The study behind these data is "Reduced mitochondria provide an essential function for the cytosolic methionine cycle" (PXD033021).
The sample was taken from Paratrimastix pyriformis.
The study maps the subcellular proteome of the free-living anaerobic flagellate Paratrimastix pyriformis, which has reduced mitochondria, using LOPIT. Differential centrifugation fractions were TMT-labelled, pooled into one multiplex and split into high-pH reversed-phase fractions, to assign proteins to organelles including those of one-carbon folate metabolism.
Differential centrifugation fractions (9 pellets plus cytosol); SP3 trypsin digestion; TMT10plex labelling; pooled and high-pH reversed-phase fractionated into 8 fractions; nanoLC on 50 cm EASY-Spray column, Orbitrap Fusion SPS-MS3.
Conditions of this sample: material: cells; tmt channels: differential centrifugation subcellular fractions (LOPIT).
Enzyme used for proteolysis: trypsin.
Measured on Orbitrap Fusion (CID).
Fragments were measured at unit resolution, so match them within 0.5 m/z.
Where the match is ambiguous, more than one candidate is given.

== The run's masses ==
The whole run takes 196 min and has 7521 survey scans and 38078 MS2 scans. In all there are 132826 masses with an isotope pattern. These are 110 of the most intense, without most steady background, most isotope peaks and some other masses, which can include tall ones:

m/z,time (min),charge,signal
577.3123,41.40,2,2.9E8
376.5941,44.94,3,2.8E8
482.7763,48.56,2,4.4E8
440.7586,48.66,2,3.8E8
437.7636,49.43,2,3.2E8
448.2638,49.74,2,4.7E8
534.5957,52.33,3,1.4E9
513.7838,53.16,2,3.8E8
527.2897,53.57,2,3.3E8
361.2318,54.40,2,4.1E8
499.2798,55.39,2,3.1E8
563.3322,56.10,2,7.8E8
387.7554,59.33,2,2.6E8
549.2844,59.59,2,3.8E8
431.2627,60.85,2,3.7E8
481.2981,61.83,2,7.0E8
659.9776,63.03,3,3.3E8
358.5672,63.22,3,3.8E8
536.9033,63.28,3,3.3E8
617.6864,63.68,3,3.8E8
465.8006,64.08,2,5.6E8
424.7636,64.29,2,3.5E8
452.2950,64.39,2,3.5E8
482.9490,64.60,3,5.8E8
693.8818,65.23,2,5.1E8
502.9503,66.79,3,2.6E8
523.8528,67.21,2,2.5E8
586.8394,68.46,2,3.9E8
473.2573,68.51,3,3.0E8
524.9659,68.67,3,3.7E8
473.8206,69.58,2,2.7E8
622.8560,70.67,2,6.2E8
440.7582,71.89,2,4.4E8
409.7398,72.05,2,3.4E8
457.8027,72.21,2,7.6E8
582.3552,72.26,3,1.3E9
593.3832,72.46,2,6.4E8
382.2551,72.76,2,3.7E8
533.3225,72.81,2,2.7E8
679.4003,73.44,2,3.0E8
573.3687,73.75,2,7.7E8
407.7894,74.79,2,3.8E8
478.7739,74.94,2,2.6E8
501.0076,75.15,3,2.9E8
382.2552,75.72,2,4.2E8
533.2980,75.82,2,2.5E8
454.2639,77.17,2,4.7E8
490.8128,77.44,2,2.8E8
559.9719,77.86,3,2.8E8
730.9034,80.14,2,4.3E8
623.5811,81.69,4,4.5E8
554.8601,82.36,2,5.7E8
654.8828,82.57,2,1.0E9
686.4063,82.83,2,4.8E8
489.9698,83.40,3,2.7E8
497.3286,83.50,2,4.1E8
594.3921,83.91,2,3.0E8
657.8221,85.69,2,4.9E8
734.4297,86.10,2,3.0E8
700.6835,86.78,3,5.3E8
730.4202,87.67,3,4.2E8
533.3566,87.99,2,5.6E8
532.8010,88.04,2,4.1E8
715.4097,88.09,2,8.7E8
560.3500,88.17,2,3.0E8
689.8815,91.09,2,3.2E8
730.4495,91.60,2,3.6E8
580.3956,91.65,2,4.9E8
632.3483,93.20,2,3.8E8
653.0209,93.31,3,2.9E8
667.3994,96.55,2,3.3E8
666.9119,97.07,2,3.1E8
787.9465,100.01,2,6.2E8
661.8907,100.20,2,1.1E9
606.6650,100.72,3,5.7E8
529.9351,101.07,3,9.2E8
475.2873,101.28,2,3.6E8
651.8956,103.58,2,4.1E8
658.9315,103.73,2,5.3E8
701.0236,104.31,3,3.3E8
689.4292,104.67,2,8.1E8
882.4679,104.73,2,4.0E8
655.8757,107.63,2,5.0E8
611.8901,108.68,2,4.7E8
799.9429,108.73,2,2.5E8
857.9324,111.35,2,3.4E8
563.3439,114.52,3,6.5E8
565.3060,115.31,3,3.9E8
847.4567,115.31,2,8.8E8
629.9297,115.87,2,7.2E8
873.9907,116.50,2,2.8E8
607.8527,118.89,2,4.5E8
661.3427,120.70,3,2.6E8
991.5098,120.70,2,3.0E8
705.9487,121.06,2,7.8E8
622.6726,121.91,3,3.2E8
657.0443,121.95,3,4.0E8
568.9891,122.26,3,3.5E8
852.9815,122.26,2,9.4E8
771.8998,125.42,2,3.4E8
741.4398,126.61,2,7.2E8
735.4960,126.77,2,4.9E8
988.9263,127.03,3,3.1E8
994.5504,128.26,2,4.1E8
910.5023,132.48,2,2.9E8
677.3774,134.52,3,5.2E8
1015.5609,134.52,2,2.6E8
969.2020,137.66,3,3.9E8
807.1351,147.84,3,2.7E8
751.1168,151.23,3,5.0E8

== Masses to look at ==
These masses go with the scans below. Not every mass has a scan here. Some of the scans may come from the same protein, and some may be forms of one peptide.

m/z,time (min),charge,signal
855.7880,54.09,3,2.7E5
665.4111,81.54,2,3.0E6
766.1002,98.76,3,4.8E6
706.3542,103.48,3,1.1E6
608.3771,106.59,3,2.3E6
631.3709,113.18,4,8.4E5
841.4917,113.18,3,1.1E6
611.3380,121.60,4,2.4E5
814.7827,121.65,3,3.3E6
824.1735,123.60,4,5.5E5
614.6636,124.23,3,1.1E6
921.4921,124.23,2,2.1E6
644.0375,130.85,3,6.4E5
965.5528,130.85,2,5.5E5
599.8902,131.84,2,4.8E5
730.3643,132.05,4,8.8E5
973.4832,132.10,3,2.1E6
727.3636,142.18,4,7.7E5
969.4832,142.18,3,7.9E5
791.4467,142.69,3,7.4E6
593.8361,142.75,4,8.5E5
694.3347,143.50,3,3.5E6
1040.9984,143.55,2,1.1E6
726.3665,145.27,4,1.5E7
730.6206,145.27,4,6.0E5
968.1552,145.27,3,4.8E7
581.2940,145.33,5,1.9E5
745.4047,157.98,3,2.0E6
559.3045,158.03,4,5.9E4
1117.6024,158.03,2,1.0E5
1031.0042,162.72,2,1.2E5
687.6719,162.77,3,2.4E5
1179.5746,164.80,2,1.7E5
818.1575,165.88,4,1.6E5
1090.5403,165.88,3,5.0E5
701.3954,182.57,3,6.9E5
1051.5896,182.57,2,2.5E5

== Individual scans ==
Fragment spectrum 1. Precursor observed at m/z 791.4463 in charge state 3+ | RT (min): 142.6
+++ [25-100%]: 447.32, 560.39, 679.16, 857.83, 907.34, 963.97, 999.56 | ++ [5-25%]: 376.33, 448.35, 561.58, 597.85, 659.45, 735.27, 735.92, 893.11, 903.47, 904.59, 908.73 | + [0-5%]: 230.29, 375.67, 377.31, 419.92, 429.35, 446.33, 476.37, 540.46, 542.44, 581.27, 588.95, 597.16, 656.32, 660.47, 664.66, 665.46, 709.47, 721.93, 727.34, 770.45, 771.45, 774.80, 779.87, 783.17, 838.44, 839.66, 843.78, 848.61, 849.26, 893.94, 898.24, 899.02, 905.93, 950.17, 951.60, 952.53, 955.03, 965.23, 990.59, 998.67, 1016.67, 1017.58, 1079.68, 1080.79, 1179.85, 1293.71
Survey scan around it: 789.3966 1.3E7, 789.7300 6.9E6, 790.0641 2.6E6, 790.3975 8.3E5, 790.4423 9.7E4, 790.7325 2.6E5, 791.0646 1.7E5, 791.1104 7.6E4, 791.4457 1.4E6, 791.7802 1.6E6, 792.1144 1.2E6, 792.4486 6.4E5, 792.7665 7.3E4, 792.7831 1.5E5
Shortlist:
1. (tmt)-THLQEIQNYLDEVLAK(tmt)	99%
Protein: 26S proteasome non-ATPase regulatory subunit 7 B (PAPYR_5107, A0ABQ8UIJ9)
Peak annotations:
y1	376.33
y1 13C	377.31
b5(2+)	419.92
y2	447.32
y2 13C	448.35
b6(2+)	476.37
b7(2+)	540.46
y3	560.39
y3 13C	561.58
y4	659.45
y4 13C	660.47
b9(2+)	679.16
b10(2+)	735.27
y5-H2O	770.45
y5-H2O 13C	771.45
b5	838.44
b12(2+)	857.83
y6	903.47
y6 13C	904.59
b13(2+)	907.34
b6	951.60
b6 13C	952.53
b14(2+)	963.97
y7	1016.67
y7 13C	1017.58
b7	1079.68
b7 13C	1080.79
y9	1293.71

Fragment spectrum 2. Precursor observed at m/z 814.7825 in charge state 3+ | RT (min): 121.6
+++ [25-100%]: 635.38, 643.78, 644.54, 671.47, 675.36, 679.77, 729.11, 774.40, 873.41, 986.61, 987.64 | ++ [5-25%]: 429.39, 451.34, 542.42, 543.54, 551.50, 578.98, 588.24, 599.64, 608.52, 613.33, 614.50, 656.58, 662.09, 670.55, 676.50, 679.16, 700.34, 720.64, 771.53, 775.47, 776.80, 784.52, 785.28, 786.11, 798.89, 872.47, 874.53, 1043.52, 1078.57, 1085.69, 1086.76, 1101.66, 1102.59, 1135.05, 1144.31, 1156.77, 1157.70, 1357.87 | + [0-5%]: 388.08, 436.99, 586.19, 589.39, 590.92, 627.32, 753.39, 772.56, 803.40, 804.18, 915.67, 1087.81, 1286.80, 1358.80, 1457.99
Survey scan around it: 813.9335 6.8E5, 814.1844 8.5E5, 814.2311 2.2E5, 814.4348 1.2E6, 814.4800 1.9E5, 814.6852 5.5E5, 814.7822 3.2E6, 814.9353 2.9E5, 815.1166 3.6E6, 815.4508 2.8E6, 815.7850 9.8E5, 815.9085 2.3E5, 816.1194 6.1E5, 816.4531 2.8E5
Shortlist:
1. (tmt)-QALASATNDNAAVLVVSHYLR	99%
Protein: 26S proteasome non-ATPase regulatory subunit 7 B (PAPYR_5107, A0ABQ8UIJ9)
Peak annotations:
b2	429.39
y3	451.34
b3	542.42
y10(2+)	578.98
y4	588.24
y4 13C	589.39
b10(2+)	608.52
b4	613.33
b11(2+)	643.78
b12-H2O(2+)	670.55
y12(2+)	671.47
y5	675.36
y5 13C	676.50
b12(2+)	679.77
b5	700.34
y13(2+) or b13(2+)	729.11
b6-H2O	753.39
b6	771.53
b6 13C	772.56
y6	774.40
y6 13C	775.47
b7	872.47
y7	873.41
y7 13C	874.53
y17(2+)	915.67
y8 or b8	986.61
y9	1085.69
y9 13C	1086.76
b9	1101.66
b9 13C	1102.59
b20(2+)	1135.05
y10	1156.77
y10 13C	1157.70
b11	1286.80
b12	1357.87
b12 13C	1358.80

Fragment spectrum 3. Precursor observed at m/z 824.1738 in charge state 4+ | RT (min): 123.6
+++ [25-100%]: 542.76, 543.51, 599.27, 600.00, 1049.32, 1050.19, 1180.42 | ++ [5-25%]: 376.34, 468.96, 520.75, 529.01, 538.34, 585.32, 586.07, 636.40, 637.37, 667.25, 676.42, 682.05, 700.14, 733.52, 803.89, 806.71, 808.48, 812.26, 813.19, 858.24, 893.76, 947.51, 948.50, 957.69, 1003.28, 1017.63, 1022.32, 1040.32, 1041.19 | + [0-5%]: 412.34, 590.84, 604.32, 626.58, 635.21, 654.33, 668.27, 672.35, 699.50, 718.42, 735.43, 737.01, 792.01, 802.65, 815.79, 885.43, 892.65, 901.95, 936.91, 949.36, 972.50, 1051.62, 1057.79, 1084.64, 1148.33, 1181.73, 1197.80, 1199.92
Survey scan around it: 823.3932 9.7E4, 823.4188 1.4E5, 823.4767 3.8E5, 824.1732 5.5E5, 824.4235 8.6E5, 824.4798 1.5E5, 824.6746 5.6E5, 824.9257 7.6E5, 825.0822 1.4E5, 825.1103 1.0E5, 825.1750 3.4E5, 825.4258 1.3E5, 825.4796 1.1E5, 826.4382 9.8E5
Shortlist:
1. (tmt)-LVETFQHIPSEM(ox)GAQEAEDIGVEHLLR	99%
Protein: 26S proteasome non-ATPase regulatory subunit 7 B (PAPYR_5107, A0ABQ8UIJ9)
Peak annotations:
y8(2+)	468.96
y4	538.34
b7(2+)	542.76
b8(2+)	599.27
b4-H2O	654.33
y5	667.25
y5 13C	668.27
b4	672.35
b14(2+)	893.76
b6	947.51
b6 13C	948.50
b16(2+)	1022.32
y19(2+)	1049.32
y9	1051.62
b7	1084.64
y10	1180.42
b8	1197.80

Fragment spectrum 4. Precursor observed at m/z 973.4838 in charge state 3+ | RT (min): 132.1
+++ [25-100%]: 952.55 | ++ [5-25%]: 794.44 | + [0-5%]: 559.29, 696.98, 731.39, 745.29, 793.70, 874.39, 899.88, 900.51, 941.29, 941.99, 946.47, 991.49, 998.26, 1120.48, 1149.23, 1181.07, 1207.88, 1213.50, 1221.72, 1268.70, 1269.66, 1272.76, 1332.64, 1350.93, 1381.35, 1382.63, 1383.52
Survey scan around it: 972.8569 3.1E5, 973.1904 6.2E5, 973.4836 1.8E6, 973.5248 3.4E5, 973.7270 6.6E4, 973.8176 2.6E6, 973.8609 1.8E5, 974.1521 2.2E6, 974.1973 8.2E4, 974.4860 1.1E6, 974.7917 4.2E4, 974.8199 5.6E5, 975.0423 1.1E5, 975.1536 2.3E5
Shortlist:
1. (tmt)-AEEWEVM(ox)PDLFFYREPEEK(tmt)	90%
Protein: Small ribosomal subunit protein uS2 (PAPYR_6278, A0ABQ8UFG5)
Peak annotations:
y4	731.39
y10(2+)	793.70
b5	874.39

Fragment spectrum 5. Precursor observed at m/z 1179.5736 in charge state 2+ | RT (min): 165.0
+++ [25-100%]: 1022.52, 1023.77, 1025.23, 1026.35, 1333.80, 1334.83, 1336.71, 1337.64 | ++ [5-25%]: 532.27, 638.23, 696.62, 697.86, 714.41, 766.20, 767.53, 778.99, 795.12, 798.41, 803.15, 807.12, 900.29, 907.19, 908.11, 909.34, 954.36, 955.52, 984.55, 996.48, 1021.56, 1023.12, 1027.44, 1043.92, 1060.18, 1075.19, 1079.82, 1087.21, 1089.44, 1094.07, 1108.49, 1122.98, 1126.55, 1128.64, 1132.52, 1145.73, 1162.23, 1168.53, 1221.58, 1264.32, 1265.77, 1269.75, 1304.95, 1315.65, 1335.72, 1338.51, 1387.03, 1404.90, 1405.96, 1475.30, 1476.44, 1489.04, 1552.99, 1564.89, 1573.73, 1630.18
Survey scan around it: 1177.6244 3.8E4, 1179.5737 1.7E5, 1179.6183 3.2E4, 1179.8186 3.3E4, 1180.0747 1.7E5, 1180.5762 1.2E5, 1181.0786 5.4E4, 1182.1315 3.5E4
Shortlist:
1. (tmt)-ESSYVNIPTIAFC(cam)DTDSPL	90%
Protein: Small ribosomal subunit protein uS2 (PAPYR_6278, A0ABQ8UFG5)
Peak annotations:
y5	532.27
b4	696.62
a5	767.53
y7	807.12
b6	909.34
y8	954.36
b7	1022.52
y9	1025.23
y11-H2O	1221.58
b10-H2O	1315.65
b10	1333.80
y12	1336.71
b11	1404.90
b11 13C	1405.96

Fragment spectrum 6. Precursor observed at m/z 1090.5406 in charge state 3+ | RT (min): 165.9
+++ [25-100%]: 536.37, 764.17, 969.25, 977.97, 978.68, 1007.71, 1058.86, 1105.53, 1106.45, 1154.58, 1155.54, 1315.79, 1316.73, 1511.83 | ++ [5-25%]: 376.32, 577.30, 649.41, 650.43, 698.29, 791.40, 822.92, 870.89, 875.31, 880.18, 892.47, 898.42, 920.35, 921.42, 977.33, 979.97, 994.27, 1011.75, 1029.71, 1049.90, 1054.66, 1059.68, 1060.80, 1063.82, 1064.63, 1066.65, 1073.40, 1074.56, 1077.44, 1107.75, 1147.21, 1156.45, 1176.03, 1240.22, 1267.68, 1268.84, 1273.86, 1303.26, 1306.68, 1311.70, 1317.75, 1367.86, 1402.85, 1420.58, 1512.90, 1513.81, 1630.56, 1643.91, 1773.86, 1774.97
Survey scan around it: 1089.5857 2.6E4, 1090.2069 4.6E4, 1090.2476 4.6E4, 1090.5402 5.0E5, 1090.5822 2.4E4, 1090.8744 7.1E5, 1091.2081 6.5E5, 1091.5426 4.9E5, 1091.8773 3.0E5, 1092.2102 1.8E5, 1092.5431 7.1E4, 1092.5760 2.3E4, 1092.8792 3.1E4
Shortlist:
1. (tmt)-C(cam)C(cam)LQEGQPLPVDFTQLFDQDLC(cam)K(tmt)	99%
Protein: Intraflagellar transport protein 52 (PAPYR_10956, A0ABQ8UAJ7)
Peak annotations:
y1	376.32
y2	536.37
y3	649.41
b4	791.40
y12-H2O(2+)	870.89
y12(2+)	880.18
y5	892.47
b5	920.35
b5 13C	921.42
y14-H2O(2+)	969.25
b6	977.33
y14(2+)	977.97
y6	1007.71
b16(2+)	1058.86
y16-NH3(2+) or y16-H2O(2+)	1074.56
b7	1105.53
b7 13C	1106.45
y17(2+)	1147.21
y7	1154.58
y7 13C	1155.54
y18(2+)	1176.03
y19(2+)	1240.22
y8	1267.68
y8 13C	1268.84
b9	1315.79
b9 13C	1316.73
b21(2+)	1367.86
b11	1511.83
b11 13C	1512.90
y11	1643.91
b13	1773.86
b13 13C	1774.97

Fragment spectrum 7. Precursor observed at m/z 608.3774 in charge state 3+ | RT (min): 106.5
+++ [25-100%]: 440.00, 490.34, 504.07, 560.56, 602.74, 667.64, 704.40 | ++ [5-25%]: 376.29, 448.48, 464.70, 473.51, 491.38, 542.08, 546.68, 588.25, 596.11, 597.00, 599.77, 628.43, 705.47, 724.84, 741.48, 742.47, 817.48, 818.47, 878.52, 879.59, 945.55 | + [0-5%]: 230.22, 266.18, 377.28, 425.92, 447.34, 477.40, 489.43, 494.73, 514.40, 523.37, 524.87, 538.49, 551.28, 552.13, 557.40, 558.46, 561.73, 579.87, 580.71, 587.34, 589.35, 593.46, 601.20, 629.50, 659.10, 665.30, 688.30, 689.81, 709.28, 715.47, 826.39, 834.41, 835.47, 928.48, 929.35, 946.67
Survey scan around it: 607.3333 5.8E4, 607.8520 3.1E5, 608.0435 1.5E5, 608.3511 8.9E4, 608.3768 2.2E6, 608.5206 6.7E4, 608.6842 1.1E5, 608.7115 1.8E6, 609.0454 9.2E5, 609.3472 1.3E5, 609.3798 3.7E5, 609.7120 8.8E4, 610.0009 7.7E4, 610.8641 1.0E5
Shortlist:
1. (tmt)-TILALHQLVDNK(tmt)	99%
Protein: 26S proteasome non-ATPase regulatory subunit 7 B (PAPYR_5107, A0ABQ8UIJ9)
Peak annotations:
y1	376.29
y1 13C	377.28
b6(2+)	440.00
y6(2+)	473.51
y2	490.34
y2 13C	491.38
b7(2+)	504.07
y7(2+)	542.08
b3	557.40
b8(2+)	560.56
y3-H2O	587.34
prec-H2O(3+)	602.74
b4	628.43
b4 13C	629.50
b10(2+)	667.64
y4	704.40
y4 13C	705.47
b11(2+)	724.84
b5	741.48
b5 13C	742.47
y5	817.48
y5 13C	818.47
b6	878.52
y6-NH3	928.48
y6-NH3 13C	929.35
y6	945.55
y6 13C	946.67

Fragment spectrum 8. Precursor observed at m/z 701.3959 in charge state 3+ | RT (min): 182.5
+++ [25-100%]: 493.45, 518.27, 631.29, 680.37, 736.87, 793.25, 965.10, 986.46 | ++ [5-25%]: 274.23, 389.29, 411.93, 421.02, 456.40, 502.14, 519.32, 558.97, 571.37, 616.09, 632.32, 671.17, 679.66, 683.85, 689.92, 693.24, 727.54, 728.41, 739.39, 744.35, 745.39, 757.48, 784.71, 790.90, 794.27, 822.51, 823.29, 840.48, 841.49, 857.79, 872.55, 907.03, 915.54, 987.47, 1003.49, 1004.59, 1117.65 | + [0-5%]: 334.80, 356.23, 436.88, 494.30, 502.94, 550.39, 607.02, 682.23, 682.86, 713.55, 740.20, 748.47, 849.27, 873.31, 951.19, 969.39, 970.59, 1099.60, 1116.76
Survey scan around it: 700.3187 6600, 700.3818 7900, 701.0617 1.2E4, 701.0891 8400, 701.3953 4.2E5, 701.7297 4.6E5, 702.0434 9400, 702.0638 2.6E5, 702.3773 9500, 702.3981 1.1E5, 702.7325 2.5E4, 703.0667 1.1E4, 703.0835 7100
Shortlist:
1. (tmt)-IIDPATYLNQLIEDVR	99%
Protein: Nucleoside hydrolase (PAPYR_8496, A0ABQ8UEM3)
Peak annotations:
y2	274.23
y3	389.29
y7(2+)	436.88
b2	456.40
y8(2+)	493.45
y4	518.27
y4 13C	519.32
b8(2+)	558.97
b3	571.37
b9(2+)	616.09
y5	631.29
y5 13C	632.32
b10(2+)	680.37
y11(2+)	682.23
b11(2+)	736.87
b5	739.39
b5 13C	740.20
y6	744.35
y6 13C	745.39
b12(2+)	793.25
b6-H2O	822.51
b6	840.48
b6 13C	841.49
b13(2+)	857.79
y7	872.55
y8	986.46
b7	1003.49
y9	1099.60

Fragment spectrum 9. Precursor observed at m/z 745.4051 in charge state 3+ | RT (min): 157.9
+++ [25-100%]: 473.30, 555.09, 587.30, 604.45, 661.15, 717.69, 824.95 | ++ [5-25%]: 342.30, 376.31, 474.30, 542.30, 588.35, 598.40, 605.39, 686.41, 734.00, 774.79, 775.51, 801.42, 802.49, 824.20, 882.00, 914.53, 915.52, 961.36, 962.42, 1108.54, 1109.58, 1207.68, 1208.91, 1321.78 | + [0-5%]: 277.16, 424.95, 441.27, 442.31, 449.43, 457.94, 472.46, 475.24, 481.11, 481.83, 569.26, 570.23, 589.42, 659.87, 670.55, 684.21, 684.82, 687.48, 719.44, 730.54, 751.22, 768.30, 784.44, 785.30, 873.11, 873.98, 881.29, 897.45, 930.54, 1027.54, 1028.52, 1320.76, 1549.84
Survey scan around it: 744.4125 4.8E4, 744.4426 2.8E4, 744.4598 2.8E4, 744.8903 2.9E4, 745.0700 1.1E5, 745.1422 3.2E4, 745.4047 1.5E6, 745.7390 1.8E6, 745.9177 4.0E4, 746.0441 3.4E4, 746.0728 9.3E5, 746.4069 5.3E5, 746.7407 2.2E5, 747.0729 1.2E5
Shortlist:
1. (tmt)-MC(cam)DDPIFVIIDVNPK(tmt)	99%
Protein: 26S proteasome non-ATPase regulatory subunit 7 B (PAPYR_5107, A0ABQ8UIJ9)
Peak annotations:
y1	376.31
y6(2+)	457.94
y2	473.30
y2 13C	474.30
b7(2+)	555.09
y3	587.30
y3 13C	588.35
b8(2+)	604.45
b9(2+)	661.15
y4	686.41
y4 13C	687.48
b10(2+)	717.69
b11(2+)	774.79
y5-NH3	784.44
y5-NH3 13C	785.30
y5	801.42
y5 13C	802.49
b12(2+)	824.20
y6-NH3	897.45
y6	914.53
y6 13C	915.52
b6	961.36
b6 13C	962.42
y7	1027.54
b7	1108.54
b7 13C	1109.58
b8	1207.68
b9	1320.76

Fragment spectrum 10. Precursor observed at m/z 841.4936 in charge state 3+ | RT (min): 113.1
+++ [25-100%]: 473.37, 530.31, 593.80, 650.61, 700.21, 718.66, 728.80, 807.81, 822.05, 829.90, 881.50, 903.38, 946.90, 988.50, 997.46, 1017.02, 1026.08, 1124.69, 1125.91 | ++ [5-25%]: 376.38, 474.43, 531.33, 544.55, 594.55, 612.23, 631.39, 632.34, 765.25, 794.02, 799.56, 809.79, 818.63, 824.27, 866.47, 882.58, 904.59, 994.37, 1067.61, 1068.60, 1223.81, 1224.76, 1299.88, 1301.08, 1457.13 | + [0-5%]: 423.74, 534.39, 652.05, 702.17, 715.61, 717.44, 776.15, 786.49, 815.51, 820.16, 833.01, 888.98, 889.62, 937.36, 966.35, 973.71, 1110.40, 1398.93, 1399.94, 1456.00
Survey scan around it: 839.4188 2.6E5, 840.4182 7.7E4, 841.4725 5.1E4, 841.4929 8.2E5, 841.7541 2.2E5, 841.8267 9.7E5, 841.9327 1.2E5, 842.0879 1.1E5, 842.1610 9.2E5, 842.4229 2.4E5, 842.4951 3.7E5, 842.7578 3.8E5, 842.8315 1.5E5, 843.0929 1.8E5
Shortlist:
1. (tmt)-K(tmt)VNASEVIVGWYSTGPK(tmt)	99%
Protein: 26S proteasome non-ATPase regulatory subunit 7 B (PAPYR_5107, A0ABQ8UIJ9)
Peak annotations:
y1	376.38
y2	473.37
y2 13C	474.43
y3	530.31
y3 13C	531.33
y7(2+)	534.39
b6(2+)	544.55
b7(2+)	593.80
y4	631.39
y4 13C	632.34
b8(2+)	650.61
b9(2+)	700.21
y11(2+)	718.66
b10(2+)	728.80
y6	881.50
y6 13C	882.58
b12(2+)	903.38
b13(2+)	946.90
b14(2+)	997.46
b15-H2O(2+) or b15-NH3(2+)	1017.02
y7	1067.61
y7 13C	1068.60
y8	1124.69
y9	1223.81
b8	1299.88
b9	1398.93
b9 13C	1399.94
b10	1456.00

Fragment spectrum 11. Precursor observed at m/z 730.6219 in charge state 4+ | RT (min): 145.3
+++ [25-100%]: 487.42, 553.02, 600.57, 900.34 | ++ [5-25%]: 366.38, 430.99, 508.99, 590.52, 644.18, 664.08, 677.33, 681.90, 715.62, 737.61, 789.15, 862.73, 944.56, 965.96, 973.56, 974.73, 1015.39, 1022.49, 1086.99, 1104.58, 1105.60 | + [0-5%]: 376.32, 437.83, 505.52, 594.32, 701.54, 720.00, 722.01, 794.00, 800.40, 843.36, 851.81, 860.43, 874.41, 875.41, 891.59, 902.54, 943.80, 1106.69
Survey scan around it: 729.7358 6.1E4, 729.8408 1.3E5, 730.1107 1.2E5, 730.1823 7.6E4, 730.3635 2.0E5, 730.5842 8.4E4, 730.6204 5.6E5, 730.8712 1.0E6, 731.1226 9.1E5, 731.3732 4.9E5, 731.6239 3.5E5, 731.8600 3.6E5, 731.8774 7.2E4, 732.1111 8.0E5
Shortlist:
1. (tmt)-AEEWEVM(ox)PDLFFYREPEEK(tmt) as its M+1 isotope	90%
Protein: Small ribosomal subunit protein uS2 (PAPYR_6278, A0ABQ8UFG5)
Peak annotations:
y4(2+)	366.38
y5(2+)	430.99
b5(2+)	437.83
b6(2+) or y2-H2O	487.42
y2	505.52
y6(2+)	508.99
y7(2+)	590.52
y12(3+)	600.57
y8(2+)	664.08
y9(2+)	737.61
y5-NH3	843.36
b5	874.41
b5 13C	875.41
y12(2+)	900.34
b6 or y13(2+)	973.56

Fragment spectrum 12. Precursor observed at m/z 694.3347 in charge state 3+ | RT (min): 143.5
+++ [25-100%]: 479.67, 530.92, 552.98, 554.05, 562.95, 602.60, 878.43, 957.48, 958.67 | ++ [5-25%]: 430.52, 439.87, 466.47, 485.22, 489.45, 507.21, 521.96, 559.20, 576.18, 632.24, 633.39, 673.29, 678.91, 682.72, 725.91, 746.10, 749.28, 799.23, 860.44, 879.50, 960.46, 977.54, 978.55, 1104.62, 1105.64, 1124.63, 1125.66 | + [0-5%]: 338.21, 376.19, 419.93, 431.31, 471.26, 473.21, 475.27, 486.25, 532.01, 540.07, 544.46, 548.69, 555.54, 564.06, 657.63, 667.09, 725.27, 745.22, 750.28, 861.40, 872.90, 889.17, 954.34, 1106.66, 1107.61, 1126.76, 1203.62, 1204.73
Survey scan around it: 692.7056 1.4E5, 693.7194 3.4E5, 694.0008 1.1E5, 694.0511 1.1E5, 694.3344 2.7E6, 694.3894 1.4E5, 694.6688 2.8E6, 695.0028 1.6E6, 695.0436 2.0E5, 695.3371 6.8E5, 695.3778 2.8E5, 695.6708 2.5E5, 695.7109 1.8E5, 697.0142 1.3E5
Shortlist:
1. (tmt)-AEEW(kyn)EVM(ox)PDLFFYR	90%
Protein: Small ribosomal subunit protein uS2 (PAPYR_6278, A0ABQ8UFG5)
Peak annotations:
y2	338.21
b5(2+)	439.87
y7(2+)	479.67
y3	485.22
y3 13C	486.25
b6(2+)	489.45
y8(2+)	552.98
b3	559.20
b7(2+)	562.95
y9(2+)	602.60
y4	632.24
y10(2+)	667.09
b4	749.28
b4 13C	750.28
b11(2+)	799.23
b5	878.43
b5 13C	879.50
y7	957.48
b6	977.54
b6 13C	978.55
y8	1104.62
b7	1124.63
b7 13C	1125.66

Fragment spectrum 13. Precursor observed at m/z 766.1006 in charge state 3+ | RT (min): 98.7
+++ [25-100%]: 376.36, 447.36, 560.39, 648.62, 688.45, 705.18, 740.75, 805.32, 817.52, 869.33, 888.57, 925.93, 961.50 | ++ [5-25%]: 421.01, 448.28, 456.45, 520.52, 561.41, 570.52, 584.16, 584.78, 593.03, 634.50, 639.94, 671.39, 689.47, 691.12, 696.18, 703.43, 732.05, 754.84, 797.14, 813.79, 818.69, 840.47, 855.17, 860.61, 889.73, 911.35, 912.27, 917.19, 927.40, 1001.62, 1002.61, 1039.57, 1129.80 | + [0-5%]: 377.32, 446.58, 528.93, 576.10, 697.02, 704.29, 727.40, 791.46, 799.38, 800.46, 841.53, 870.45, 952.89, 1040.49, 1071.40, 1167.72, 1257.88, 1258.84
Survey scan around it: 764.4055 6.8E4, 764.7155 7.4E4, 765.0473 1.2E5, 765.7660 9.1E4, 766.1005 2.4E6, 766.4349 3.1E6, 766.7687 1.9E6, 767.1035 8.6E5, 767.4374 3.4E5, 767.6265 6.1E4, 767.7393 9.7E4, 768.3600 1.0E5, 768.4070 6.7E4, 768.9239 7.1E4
Shortlist:
1. (tmt)-LTMQHAQQQLAEQLAK(tmt)	99%
Protein: 26S proteasome non-ATPase regulatory subunit 7 B (PAPYR_5107, A0ABQ8UIJ9)
Peak annotations:
y1	376.36
y1 13C	377.32
b5(2+)	421.01
y2	447.36
y2 13C	448.28
b6(2+)	456.45
b7(2+)	520.52
y3	560.39
y3 13C	561.41
b8(2+)	584.78
b9(2+)	648.62
y4-NH3	671.39
y4	688.45
y4 13C	689.47
b4	703.43
b4 13C	704.29
b10(2+)	705.18
b11(2+)	740.75
y5-NH3	800.46
b12(2+)	805.32
y5	817.52
y5 13C	818.69
b5	840.47
b5 13C	841.53
b13(2+)	869.33
y6	888.57
y6 13C	889.73
b14(2+)	925.93
b15(2+)	961.50
y7	1001.62
y7 13C	1002.61
b7	1039.57
b7 13C	1040.49
y8	1129.80
b8	1167.72
y9	1257.88
y9 13C	1258.84

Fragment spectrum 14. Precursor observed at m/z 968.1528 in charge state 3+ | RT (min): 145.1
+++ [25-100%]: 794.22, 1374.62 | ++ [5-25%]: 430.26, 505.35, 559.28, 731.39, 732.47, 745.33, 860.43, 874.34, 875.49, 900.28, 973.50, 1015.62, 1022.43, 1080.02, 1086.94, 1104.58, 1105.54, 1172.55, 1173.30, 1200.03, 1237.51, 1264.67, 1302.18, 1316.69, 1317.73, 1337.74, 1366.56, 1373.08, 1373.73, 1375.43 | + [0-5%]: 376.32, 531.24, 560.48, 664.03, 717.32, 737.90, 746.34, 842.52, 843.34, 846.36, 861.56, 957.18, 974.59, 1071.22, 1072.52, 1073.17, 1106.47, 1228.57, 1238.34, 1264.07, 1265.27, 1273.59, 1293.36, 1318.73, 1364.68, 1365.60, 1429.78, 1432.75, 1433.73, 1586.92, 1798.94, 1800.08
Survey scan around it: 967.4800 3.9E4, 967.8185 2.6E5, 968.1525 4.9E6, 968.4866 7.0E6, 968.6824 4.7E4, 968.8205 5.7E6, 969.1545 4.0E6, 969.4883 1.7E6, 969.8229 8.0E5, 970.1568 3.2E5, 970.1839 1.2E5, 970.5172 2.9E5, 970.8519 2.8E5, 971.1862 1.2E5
Shortlist:
1. (tmt)-AEEWEVMPDLFFYREPEEK(tmt)	99%
Protein: Small ribosomal subunit protein uS2 (PAPYR_6278, A0ABQ8UFG5)
Peak annotations:
y1	376.32
b2	430.26
y2	505.35
a3	531.24
b3	559.28
y8(2+)	664.03
y4	731.39
y4 13C	732.47
b4	745.33
b4 13C	746.34
y10(2+)	794.22
y5	860.43
y5 13C	861.56
b5	874.34
b5 13C	875.49
y12(2+)	900.28
b6	973.50
b6 13C	974.59
y15(2+)	1080.02
b15(2+)	1086.94
b7	1104.58
b7 13C	1105.54
y16(2+)	1172.55
b17(2+)	1200.03
y17(2+)	1237.51
b18(2+)	1264.07
b9	1316.69
b9 13C	1317.73
b10	1429.78
y10	1586.92
y12	1798.94
y12 13C	1800.08

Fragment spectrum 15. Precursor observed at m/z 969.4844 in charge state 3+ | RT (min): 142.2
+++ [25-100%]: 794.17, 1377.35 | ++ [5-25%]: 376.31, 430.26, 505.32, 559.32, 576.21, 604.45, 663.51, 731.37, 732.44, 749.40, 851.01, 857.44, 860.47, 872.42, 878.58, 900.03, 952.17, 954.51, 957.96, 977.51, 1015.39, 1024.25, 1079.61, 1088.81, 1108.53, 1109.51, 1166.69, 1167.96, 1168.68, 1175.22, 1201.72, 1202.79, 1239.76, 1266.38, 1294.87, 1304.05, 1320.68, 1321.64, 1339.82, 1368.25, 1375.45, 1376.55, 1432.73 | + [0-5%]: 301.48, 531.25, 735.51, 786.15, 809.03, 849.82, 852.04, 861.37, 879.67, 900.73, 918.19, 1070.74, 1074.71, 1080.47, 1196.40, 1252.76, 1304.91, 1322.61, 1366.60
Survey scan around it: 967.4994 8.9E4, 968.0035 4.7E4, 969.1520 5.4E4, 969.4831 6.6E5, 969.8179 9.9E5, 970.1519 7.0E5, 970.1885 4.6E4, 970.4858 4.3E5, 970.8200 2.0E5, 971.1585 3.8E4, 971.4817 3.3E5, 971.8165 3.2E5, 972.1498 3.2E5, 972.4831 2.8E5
Compared with scan 14, the neutral mass is about 3.99 Da heavier. Recurring here: scan 14's b2, b3, y1, y2, y5, y10(2+) and y12(2+). Moved by the same mass: that scan's b4 to 749.40, b5 to 878.58, b6 to 977.51, b7 to 1108.53, b9 to 1320.68.
Shortlist:
1. (tmt)-AEEW(kyn)EVMPDLFFYREPEEK(tmt)	90%
Protein: Small ribosomal subunit protein uS2 (PAPYR_6278, A0ABQ8UFG5)
Peak annotations:
y1	376.31
b2	430.26
y2	505.32
a3	531.25
b3	559.32
y4 or b4-H2O	731.37
b4	749.40
y10(2+)	794.17
y5	860.47
y5 13C	861.37
b5	878.58
b5 13C	879.67
y12(2+)	900.03
b6	977.51
y14(2+) or b14-H2O(2+)	1015.39
b14(2+)	1024.25
y15(2+) or b15-H2O(2+)	1079.61
b7	1108.53
b7 13C	1109.51
b17(2+)	1201.72
b9	1320.68
b9 13C	1321.64

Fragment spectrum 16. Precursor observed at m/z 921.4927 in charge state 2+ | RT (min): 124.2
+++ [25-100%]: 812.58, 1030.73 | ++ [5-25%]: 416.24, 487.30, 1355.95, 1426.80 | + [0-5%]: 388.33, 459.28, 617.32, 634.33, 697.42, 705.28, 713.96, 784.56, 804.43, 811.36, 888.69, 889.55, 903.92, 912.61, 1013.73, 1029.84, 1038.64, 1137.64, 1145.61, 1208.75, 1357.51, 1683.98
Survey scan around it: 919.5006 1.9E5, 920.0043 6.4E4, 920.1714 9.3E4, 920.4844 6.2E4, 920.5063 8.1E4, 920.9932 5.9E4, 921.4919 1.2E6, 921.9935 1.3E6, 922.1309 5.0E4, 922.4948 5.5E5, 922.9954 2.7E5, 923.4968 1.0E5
Shortlist:
1. (tmt)-WAPLDPEVAPSQFR	99%
Protein: Uncharacterized protein (PAPYR_3364, A0ABQ8UUE1)
Peak annotations:
a1	388.33
b1	416.24
b2	487.30
y5-NH3	617.32
y5	634.33
b4	697.42
y6	705.28
y7	804.43
b5	812.58
prec-H2O(2+)	912.61
y9	1030.73
b7	1038.64
b8	1137.64
y10	1145.61
b9	1208.75
y12	1355.95
y13	1426.80

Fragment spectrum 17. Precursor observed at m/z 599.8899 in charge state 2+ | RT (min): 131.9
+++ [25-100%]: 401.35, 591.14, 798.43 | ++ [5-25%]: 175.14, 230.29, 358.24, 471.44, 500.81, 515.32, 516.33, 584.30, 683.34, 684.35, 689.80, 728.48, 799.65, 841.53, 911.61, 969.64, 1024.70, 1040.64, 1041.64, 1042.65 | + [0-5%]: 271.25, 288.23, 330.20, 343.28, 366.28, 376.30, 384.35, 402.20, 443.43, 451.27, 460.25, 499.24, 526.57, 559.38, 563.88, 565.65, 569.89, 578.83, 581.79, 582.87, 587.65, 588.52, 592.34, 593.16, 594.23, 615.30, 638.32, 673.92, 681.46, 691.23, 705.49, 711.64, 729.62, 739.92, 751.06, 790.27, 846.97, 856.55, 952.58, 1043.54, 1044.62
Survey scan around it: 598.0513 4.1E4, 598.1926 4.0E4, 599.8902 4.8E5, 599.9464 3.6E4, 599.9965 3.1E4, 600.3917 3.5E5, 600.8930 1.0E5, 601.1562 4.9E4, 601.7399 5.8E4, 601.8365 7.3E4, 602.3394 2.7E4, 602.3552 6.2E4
Shortlist:
1. (tmt)-QLLVDLLR	99%
Protein: Uncharacterized protein (PAPYR_939, A0ABQ8UT62)
Peak annotations:
y1	175.14
y2-NH3	271.25
y2	288.23
a1	330.20
b1	358.24
y3-NH3	384.35
y3	401.35
y3 13C	402.20
a2	443.43
b2	471.44
b3	584.30
prec-H2O(2+)	591.14
y5	615.30
b4	683.34
y6	728.48
y6 13C	729.62
b5	798.43
y7	841.53
b6	911.61
b7	1024.70

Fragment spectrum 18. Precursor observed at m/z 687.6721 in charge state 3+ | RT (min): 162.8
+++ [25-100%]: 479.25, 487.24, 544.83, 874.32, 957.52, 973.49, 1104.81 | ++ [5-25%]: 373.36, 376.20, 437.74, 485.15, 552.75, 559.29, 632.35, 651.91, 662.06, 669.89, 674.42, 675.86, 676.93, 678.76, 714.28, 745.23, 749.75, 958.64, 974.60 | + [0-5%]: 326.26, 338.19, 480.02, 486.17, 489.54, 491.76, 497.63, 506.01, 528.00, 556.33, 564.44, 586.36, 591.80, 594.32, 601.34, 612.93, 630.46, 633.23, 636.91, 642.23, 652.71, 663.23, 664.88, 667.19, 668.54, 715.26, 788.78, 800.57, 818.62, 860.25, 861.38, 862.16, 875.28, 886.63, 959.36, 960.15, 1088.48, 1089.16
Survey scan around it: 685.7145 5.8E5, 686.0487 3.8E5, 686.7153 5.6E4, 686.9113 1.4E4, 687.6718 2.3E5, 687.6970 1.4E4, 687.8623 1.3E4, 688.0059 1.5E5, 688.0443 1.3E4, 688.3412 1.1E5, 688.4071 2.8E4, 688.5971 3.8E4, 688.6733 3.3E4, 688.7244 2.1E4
Against scan 14, the neutral mass is about 841.44 Da lighter. Recurring here: that scan's b3, b5 and b6. Shifted by that mass, divided by the ion's charge: scan 14's y12 to 957.52 (y7 here), y12(2+) to 479.25 (y7(2+) here).
Shortlist:
1. (tmt)-AEEWEVMPDLFFYR	99%
Protein: Small ribosomal subunit protein uS2 (PAPYR_6278, A0ABQ8UFG5)
Peak annotations:
y2	338.19
b5(2+)	437.74
y7(2+)	479.25
y3	485.15
b6(2+)	487.24
y8(2+)	544.83
b7(2+)	552.75
b3	559.29
y9(2+)	594.32
y4	632.35
y4 13C	633.23
b4 or y5	745.23
b5	874.32
b5 13C	875.28
y7	957.52
y7 13C	958.64
b6	973.49
b6 13C	974.60
y8	1088.48

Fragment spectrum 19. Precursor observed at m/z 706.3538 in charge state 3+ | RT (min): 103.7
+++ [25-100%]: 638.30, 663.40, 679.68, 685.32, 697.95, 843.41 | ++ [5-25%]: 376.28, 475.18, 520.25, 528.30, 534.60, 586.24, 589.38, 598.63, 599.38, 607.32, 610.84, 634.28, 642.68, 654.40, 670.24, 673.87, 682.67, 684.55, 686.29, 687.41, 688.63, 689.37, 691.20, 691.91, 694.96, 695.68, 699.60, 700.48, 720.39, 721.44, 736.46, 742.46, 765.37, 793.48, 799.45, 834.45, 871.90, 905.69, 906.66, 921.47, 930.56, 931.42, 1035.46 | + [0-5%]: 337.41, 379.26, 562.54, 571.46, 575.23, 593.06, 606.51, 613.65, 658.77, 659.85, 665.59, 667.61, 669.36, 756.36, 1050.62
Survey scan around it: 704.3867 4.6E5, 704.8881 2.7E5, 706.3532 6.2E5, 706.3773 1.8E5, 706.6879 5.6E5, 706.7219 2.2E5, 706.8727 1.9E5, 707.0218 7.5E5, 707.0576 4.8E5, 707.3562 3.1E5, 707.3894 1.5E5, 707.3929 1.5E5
Shortlist: none found

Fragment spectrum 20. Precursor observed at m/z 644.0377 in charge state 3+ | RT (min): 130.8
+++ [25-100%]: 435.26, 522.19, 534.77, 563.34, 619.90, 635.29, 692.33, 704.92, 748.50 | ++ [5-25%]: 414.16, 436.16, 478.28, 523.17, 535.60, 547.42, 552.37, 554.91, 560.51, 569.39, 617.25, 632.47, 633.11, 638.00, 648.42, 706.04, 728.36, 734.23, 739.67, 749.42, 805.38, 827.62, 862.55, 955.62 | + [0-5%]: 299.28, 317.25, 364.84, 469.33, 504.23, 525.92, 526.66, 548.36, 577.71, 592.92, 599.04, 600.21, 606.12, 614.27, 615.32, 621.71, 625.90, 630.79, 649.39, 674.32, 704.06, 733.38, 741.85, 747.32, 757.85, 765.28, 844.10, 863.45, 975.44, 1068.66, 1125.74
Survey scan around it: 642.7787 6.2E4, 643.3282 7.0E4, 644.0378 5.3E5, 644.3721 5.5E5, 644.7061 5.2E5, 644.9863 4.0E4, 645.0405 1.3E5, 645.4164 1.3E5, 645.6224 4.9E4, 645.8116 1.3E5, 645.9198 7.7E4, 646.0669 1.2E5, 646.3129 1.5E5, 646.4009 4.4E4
Shortlist:
1. (tmt)-SPSGGLVQLGLGLSPYR	99%
Protein: F-box domain-containing protein (PAPYR_2684, A0ABQ8UNU8)
Peak annotations:
b1	317.25
b2	414.16
y3	435.26
y3 13C	436.16
b8(2+)	478.28
y4-H2O	504.23
y4	522.19
y4 13C	523.17
b9(2+)	534.77
y10(2+)	552.37
b10(2+)	563.34
b5	615.32
b11(2+)	619.90
y5	635.29
b12(2+)	648.42
y6-H2O	674.32
y6	692.33
b13(2+)	704.92
b6	728.36
b14-H2O(2+)	739.67
b14(2+)	748.50
y7	805.38
b7	827.62
y8	862.55
y8 13C	863.45
b8	955.62
y9	975.44
b9	1068.66
b10	1125.74

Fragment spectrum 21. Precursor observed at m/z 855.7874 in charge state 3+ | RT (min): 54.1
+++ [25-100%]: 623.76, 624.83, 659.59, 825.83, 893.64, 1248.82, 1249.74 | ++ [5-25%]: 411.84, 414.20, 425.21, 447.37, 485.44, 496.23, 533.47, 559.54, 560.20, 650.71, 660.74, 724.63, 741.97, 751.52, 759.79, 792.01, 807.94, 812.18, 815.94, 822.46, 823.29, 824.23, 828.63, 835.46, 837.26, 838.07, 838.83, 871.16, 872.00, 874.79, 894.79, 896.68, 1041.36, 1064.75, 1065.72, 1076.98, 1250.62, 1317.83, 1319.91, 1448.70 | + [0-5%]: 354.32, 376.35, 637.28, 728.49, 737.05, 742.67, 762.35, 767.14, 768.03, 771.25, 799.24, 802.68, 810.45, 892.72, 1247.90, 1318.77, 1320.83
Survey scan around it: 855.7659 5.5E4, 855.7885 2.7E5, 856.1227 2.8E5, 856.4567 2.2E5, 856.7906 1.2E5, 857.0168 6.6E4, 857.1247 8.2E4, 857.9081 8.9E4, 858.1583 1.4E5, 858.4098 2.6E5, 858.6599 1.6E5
Shortlist:
1. (tmt)-QQHQAAPQQAPSPAAPGSVAPAAR	99%
Protein: F-box domain-containing protein (PAPYR_2684, A0ABQ8UNU8)
Peak annotations:
b4(2+)	376.35
b5(2+)	411.84
b6(2+)	447.37
y5	485.44
y14(2+)	624.83
b10(2+)	659.59
y16(2+)	724.63
y8	728.49
b12-H2O(2+)	742.67
b4 or b12(2+)	751.52
b5	822.46
y9	825.83
b14(2+)	835.46
y18(2+)	837.26
b15(2+)	871.16
b6	893.64
b6 13C	894.79
y10	896.68
y12	1064.75
b20(2+)	1076.98
y14	1248.82
y14 13C	1249.74
b10	1317.83
b10 13C	1318.77
y15	1319.91
y15 13C	1320.83

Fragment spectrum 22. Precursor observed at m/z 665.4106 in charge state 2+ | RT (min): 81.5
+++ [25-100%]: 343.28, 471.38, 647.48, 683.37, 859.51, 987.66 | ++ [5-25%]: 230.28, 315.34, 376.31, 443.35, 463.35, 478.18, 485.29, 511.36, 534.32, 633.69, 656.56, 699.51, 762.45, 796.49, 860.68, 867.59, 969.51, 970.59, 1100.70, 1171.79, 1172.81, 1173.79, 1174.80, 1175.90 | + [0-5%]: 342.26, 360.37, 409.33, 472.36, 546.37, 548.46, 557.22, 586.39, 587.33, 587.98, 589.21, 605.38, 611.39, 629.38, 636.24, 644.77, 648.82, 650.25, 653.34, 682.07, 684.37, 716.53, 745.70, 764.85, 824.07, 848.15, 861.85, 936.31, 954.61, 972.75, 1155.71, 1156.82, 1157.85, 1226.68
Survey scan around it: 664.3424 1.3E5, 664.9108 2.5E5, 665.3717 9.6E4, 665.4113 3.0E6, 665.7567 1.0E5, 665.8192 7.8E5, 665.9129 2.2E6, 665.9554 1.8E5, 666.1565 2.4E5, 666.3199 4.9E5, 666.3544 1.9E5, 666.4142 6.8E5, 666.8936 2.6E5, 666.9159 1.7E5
Shortlist:
1. (tmt)-IQPDIASK(tmt)	99%
Protein: Nucleoside hydrolase (PAPYR_8496, A0ABQ8UEM3)
Peak annotations:
a1	315.34
b1	343.28
y1	376.31
a2	443.35
y2	463.35
b2	471.38
b2 13C	472.36
y3	534.32
y4	647.48
prec-H2O(2+)	656.56
b4	683.37
b4 13C	684.37
y5	762.45
b5	796.49
y6	859.51
y6 13C	860.68
b6	867.59
b7	954.61
y7-H2O	969.51
y7-NH3	970.59
y7	987.66

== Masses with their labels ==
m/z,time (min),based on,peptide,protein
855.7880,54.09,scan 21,(tmt)-QQHQAAPQQAPSPAAPGSVAPAAR,F-box domain-containing protein (A0ABQ8UNU8)
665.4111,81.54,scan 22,(tmt)-IQPDIASK(tmt),Nucleoside hydrolase (A0ABQ8UEM3)
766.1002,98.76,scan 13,(tmt)-LTMQHAQQQLAEQLAK(tmt),26S proteasome non-ATPase regulatory subunit 7 B (A0ABQ8UIJ9)
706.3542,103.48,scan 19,unknown,-
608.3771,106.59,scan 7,(tmt)-TILALHQLVDNK(tmt),26S proteasome non-ATPase regulatory subunit 7 B (A0ABQ8UIJ9)
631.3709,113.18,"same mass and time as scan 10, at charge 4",(tmt)-K(tmt)VNASEVIVGWYSTGPK(tmt),26S proteasome non-ATPase regulatory subunit 7 B (A0ABQ8UIJ9)
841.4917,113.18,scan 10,(tmt)-K(tmt)VNASEVIVGWYSTGPK(tmt),26S proteasome non-ATPase regulatory subunit 7 B (A0ABQ8UIJ9)
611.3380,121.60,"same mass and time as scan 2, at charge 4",(tmt)-QALASATNDNAAVLVVSHYLR,26S proteasome non-ATPase regulatory subunit 7 B (A0ABQ8UIJ9)
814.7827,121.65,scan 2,(tmt)-QALASATNDNAAVLVVSHYLR,26S proteasome non-ATPase regulatory subunit 7 B (A0ABQ8UIJ9)
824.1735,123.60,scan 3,(tmt)-LVETFQHIPSEM(ox)GAQEAEDIGVEHLLR,26S proteasome non-ATPase regulatory subunit 7 B (A0ABQ8UIJ9)
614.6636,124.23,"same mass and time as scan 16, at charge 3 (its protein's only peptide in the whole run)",(tmt)-WAPLDPEVAPSQFR,Uncharacterized protein (A0ABQ8UUE1) (rests on one peptide)
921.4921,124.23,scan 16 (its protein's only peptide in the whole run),(tmt)-WAPLDPEVAPSQFR,Uncharacterized protein (A0ABQ8UUE1) (rests on one peptide)
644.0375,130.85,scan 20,(tmt)-SPSGGLVQLGLGLSPYR,F-box domain-containing protein (A0ABQ8UNU8)
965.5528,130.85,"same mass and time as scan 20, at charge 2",(tmt)-SPSGGLVQLGLGLSPYR,F-box domain-containing protein (A0ABQ8UNU8)
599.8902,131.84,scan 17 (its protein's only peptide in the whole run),(tmt)-QLLVDLLR,Uncharacterized protein (A0ABQ8UT62) (rests on one peptide)
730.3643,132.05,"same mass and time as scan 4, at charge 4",(tmt)-AEEWEVM(ox)PDLFFYREPEEK(tmt),Small ribosomal subunit protein uS2 (A0ABQ8UFG5)
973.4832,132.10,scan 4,(tmt)-AEEWEVM(ox)PDLFFYREPEEK(tmt),Small ribosomal subunit protein uS2 (A0ABQ8UFG5)
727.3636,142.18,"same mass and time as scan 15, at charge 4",(tmt)-AEEW(kyn)EVMPDLFFYREPEEK(tmt),Small ribosomal subunit protein uS2 (A0ABQ8UFG5)
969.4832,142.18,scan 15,(tmt)-AEEW(kyn)EVMPDLFFYREPEEK(tmt),Small ribosomal subunit protein uS2 (A0ABQ8UFG5)
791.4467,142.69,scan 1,(tmt)-THLQEIQNYLDEVLAK(tmt),26S proteasome non-ATPase regulatory subunit 7 B (A0ABQ8UIJ9)
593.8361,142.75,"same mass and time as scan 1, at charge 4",(tmt)-THLQEIQNYLDEVLAK(tmt),26S proteasome non-ATPase regulatory subunit 7 B (A0ABQ8UIJ9)
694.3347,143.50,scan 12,(tmt)-AEEW(kyn)EVM(ox)PDLFFYR,Small ribosomal subunit protein uS2 (A0ABQ8UFG5)
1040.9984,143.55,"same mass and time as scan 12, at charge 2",(tmt)-AEEW(kyn)EVM(ox)PDLFFYR,Small ribosomal subunit protein uS2 (A0ABQ8UFG5)
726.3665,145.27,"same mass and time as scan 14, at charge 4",(tmt)-AEEWEVMPDLFFYREPEEK(tmt),Small ribosomal subunit protein uS2 (A0ABQ8UFG5)
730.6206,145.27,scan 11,(tmt)-AEEWEVM(ox)PDLFFYREPEEK(tmt) as its M+1 isotope,Small ribosomal subunit protein uS2 (A0ABQ8UFG5)
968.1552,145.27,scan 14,(tmt)-AEEWEVMPDLFFYREPEEK(tmt),Small ribosomal subunit protein uS2 (A0ABQ8UFG5)
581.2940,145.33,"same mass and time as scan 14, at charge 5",(tmt)-AEEWEVMPDLFFYREPEEK(tmt),Small ribosomal subunit protein uS2 (A0ABQ8UFG5)
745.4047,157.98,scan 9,(tmt)-MC(cam)DDPIFVIIDVNPK(tmt),26S proteasome non-ATPase regulatory subunit 7 B (A0ABQ8UIJ9)
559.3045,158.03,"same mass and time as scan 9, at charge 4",(tmt)-MC(cam)DDPIFVIIDVNPK(tmt),26S proteasome non-ATPase regulatory subunit 7 B (A0ABQ8UIJ9)
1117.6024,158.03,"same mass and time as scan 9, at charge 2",(tmt)-MC(cam)DDPIFVIIDVNPK(tmt),26S proteasome non-ATPase regulatory subunit 7 B (A0ABQ8UIJ9)
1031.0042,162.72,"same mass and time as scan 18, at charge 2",(tmt)-AEEWEVMPDLFFYR,Small ribosomal subunit protein uS2 (A0ABQ8UFG5)
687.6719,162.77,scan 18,(tmt)-AEEWEVMPDLFFYR,Small ribosomal subunit protein uS2 (A0ABQ8UFG5)
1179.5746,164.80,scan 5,(tmt)-ESSYVNIPTIAFC(cam)DTDSPL,Small ribosomal subunit protein uS2 (A0ABQ8UFG5)
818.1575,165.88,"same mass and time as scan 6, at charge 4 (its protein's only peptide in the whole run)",(tmt)-C(cam)C(cam)LQEGQPLPVDFTQLFDQDLC(cam)K(tmt),Intraflagellar transport protein 52 (A0ABQ8UAJ7) (rests on one peptide)
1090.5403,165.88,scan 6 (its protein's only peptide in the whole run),(tmt)-C(cam)C(cam)LQEGQPLPVDFTQLFDQDLC(cam)K(tmt),Intraflagellar transport protein 52 (A0ABQ8UAJ7) (rests on one peptide)
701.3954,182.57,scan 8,(tmt)-IIDPATYLNQLIEDVR,Nucleoside hydrolase (A0ABQ8UEM3)
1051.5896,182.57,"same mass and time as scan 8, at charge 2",(tmt)-IIDPATYLNQLIEDVR,Nucleoside hydrolase (A0ABQ8UEM3)

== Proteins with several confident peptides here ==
- Scans 1, 2, 3, 7, 9, 10 and 13: 7 peptides of 26S proteasome non-ATPase regulatory subunit 7 B (PAPYR_5107, A0ABQ8UIJ9). These scans cover residues 109-125, 140-154, 176-202, 228-243 and 272-320 of its 377 residues.
- Scans 4, 5, 11, 12, 14, 15 and 18: 3 peptides of Small ribosomal subunit protein uS2 (PAPYR_6278, A0ABQ8UFG5). These scans cover residues 447-465 and 503-521 of its 589 residues.
- Scans 8 and 22: 2 peptides of Nucleoside hydrolase (PAPYR_8496, A0ABQ8UEM3). These scans cover residues 18-33 and 198-205 of its 468 residues.
- Scans 20 and 21: 2 peptides of F-box domain-containing protein (PAPYR_2684, A0ABQ8UNU8). These scans cover residues 369-409 of its 458 residues.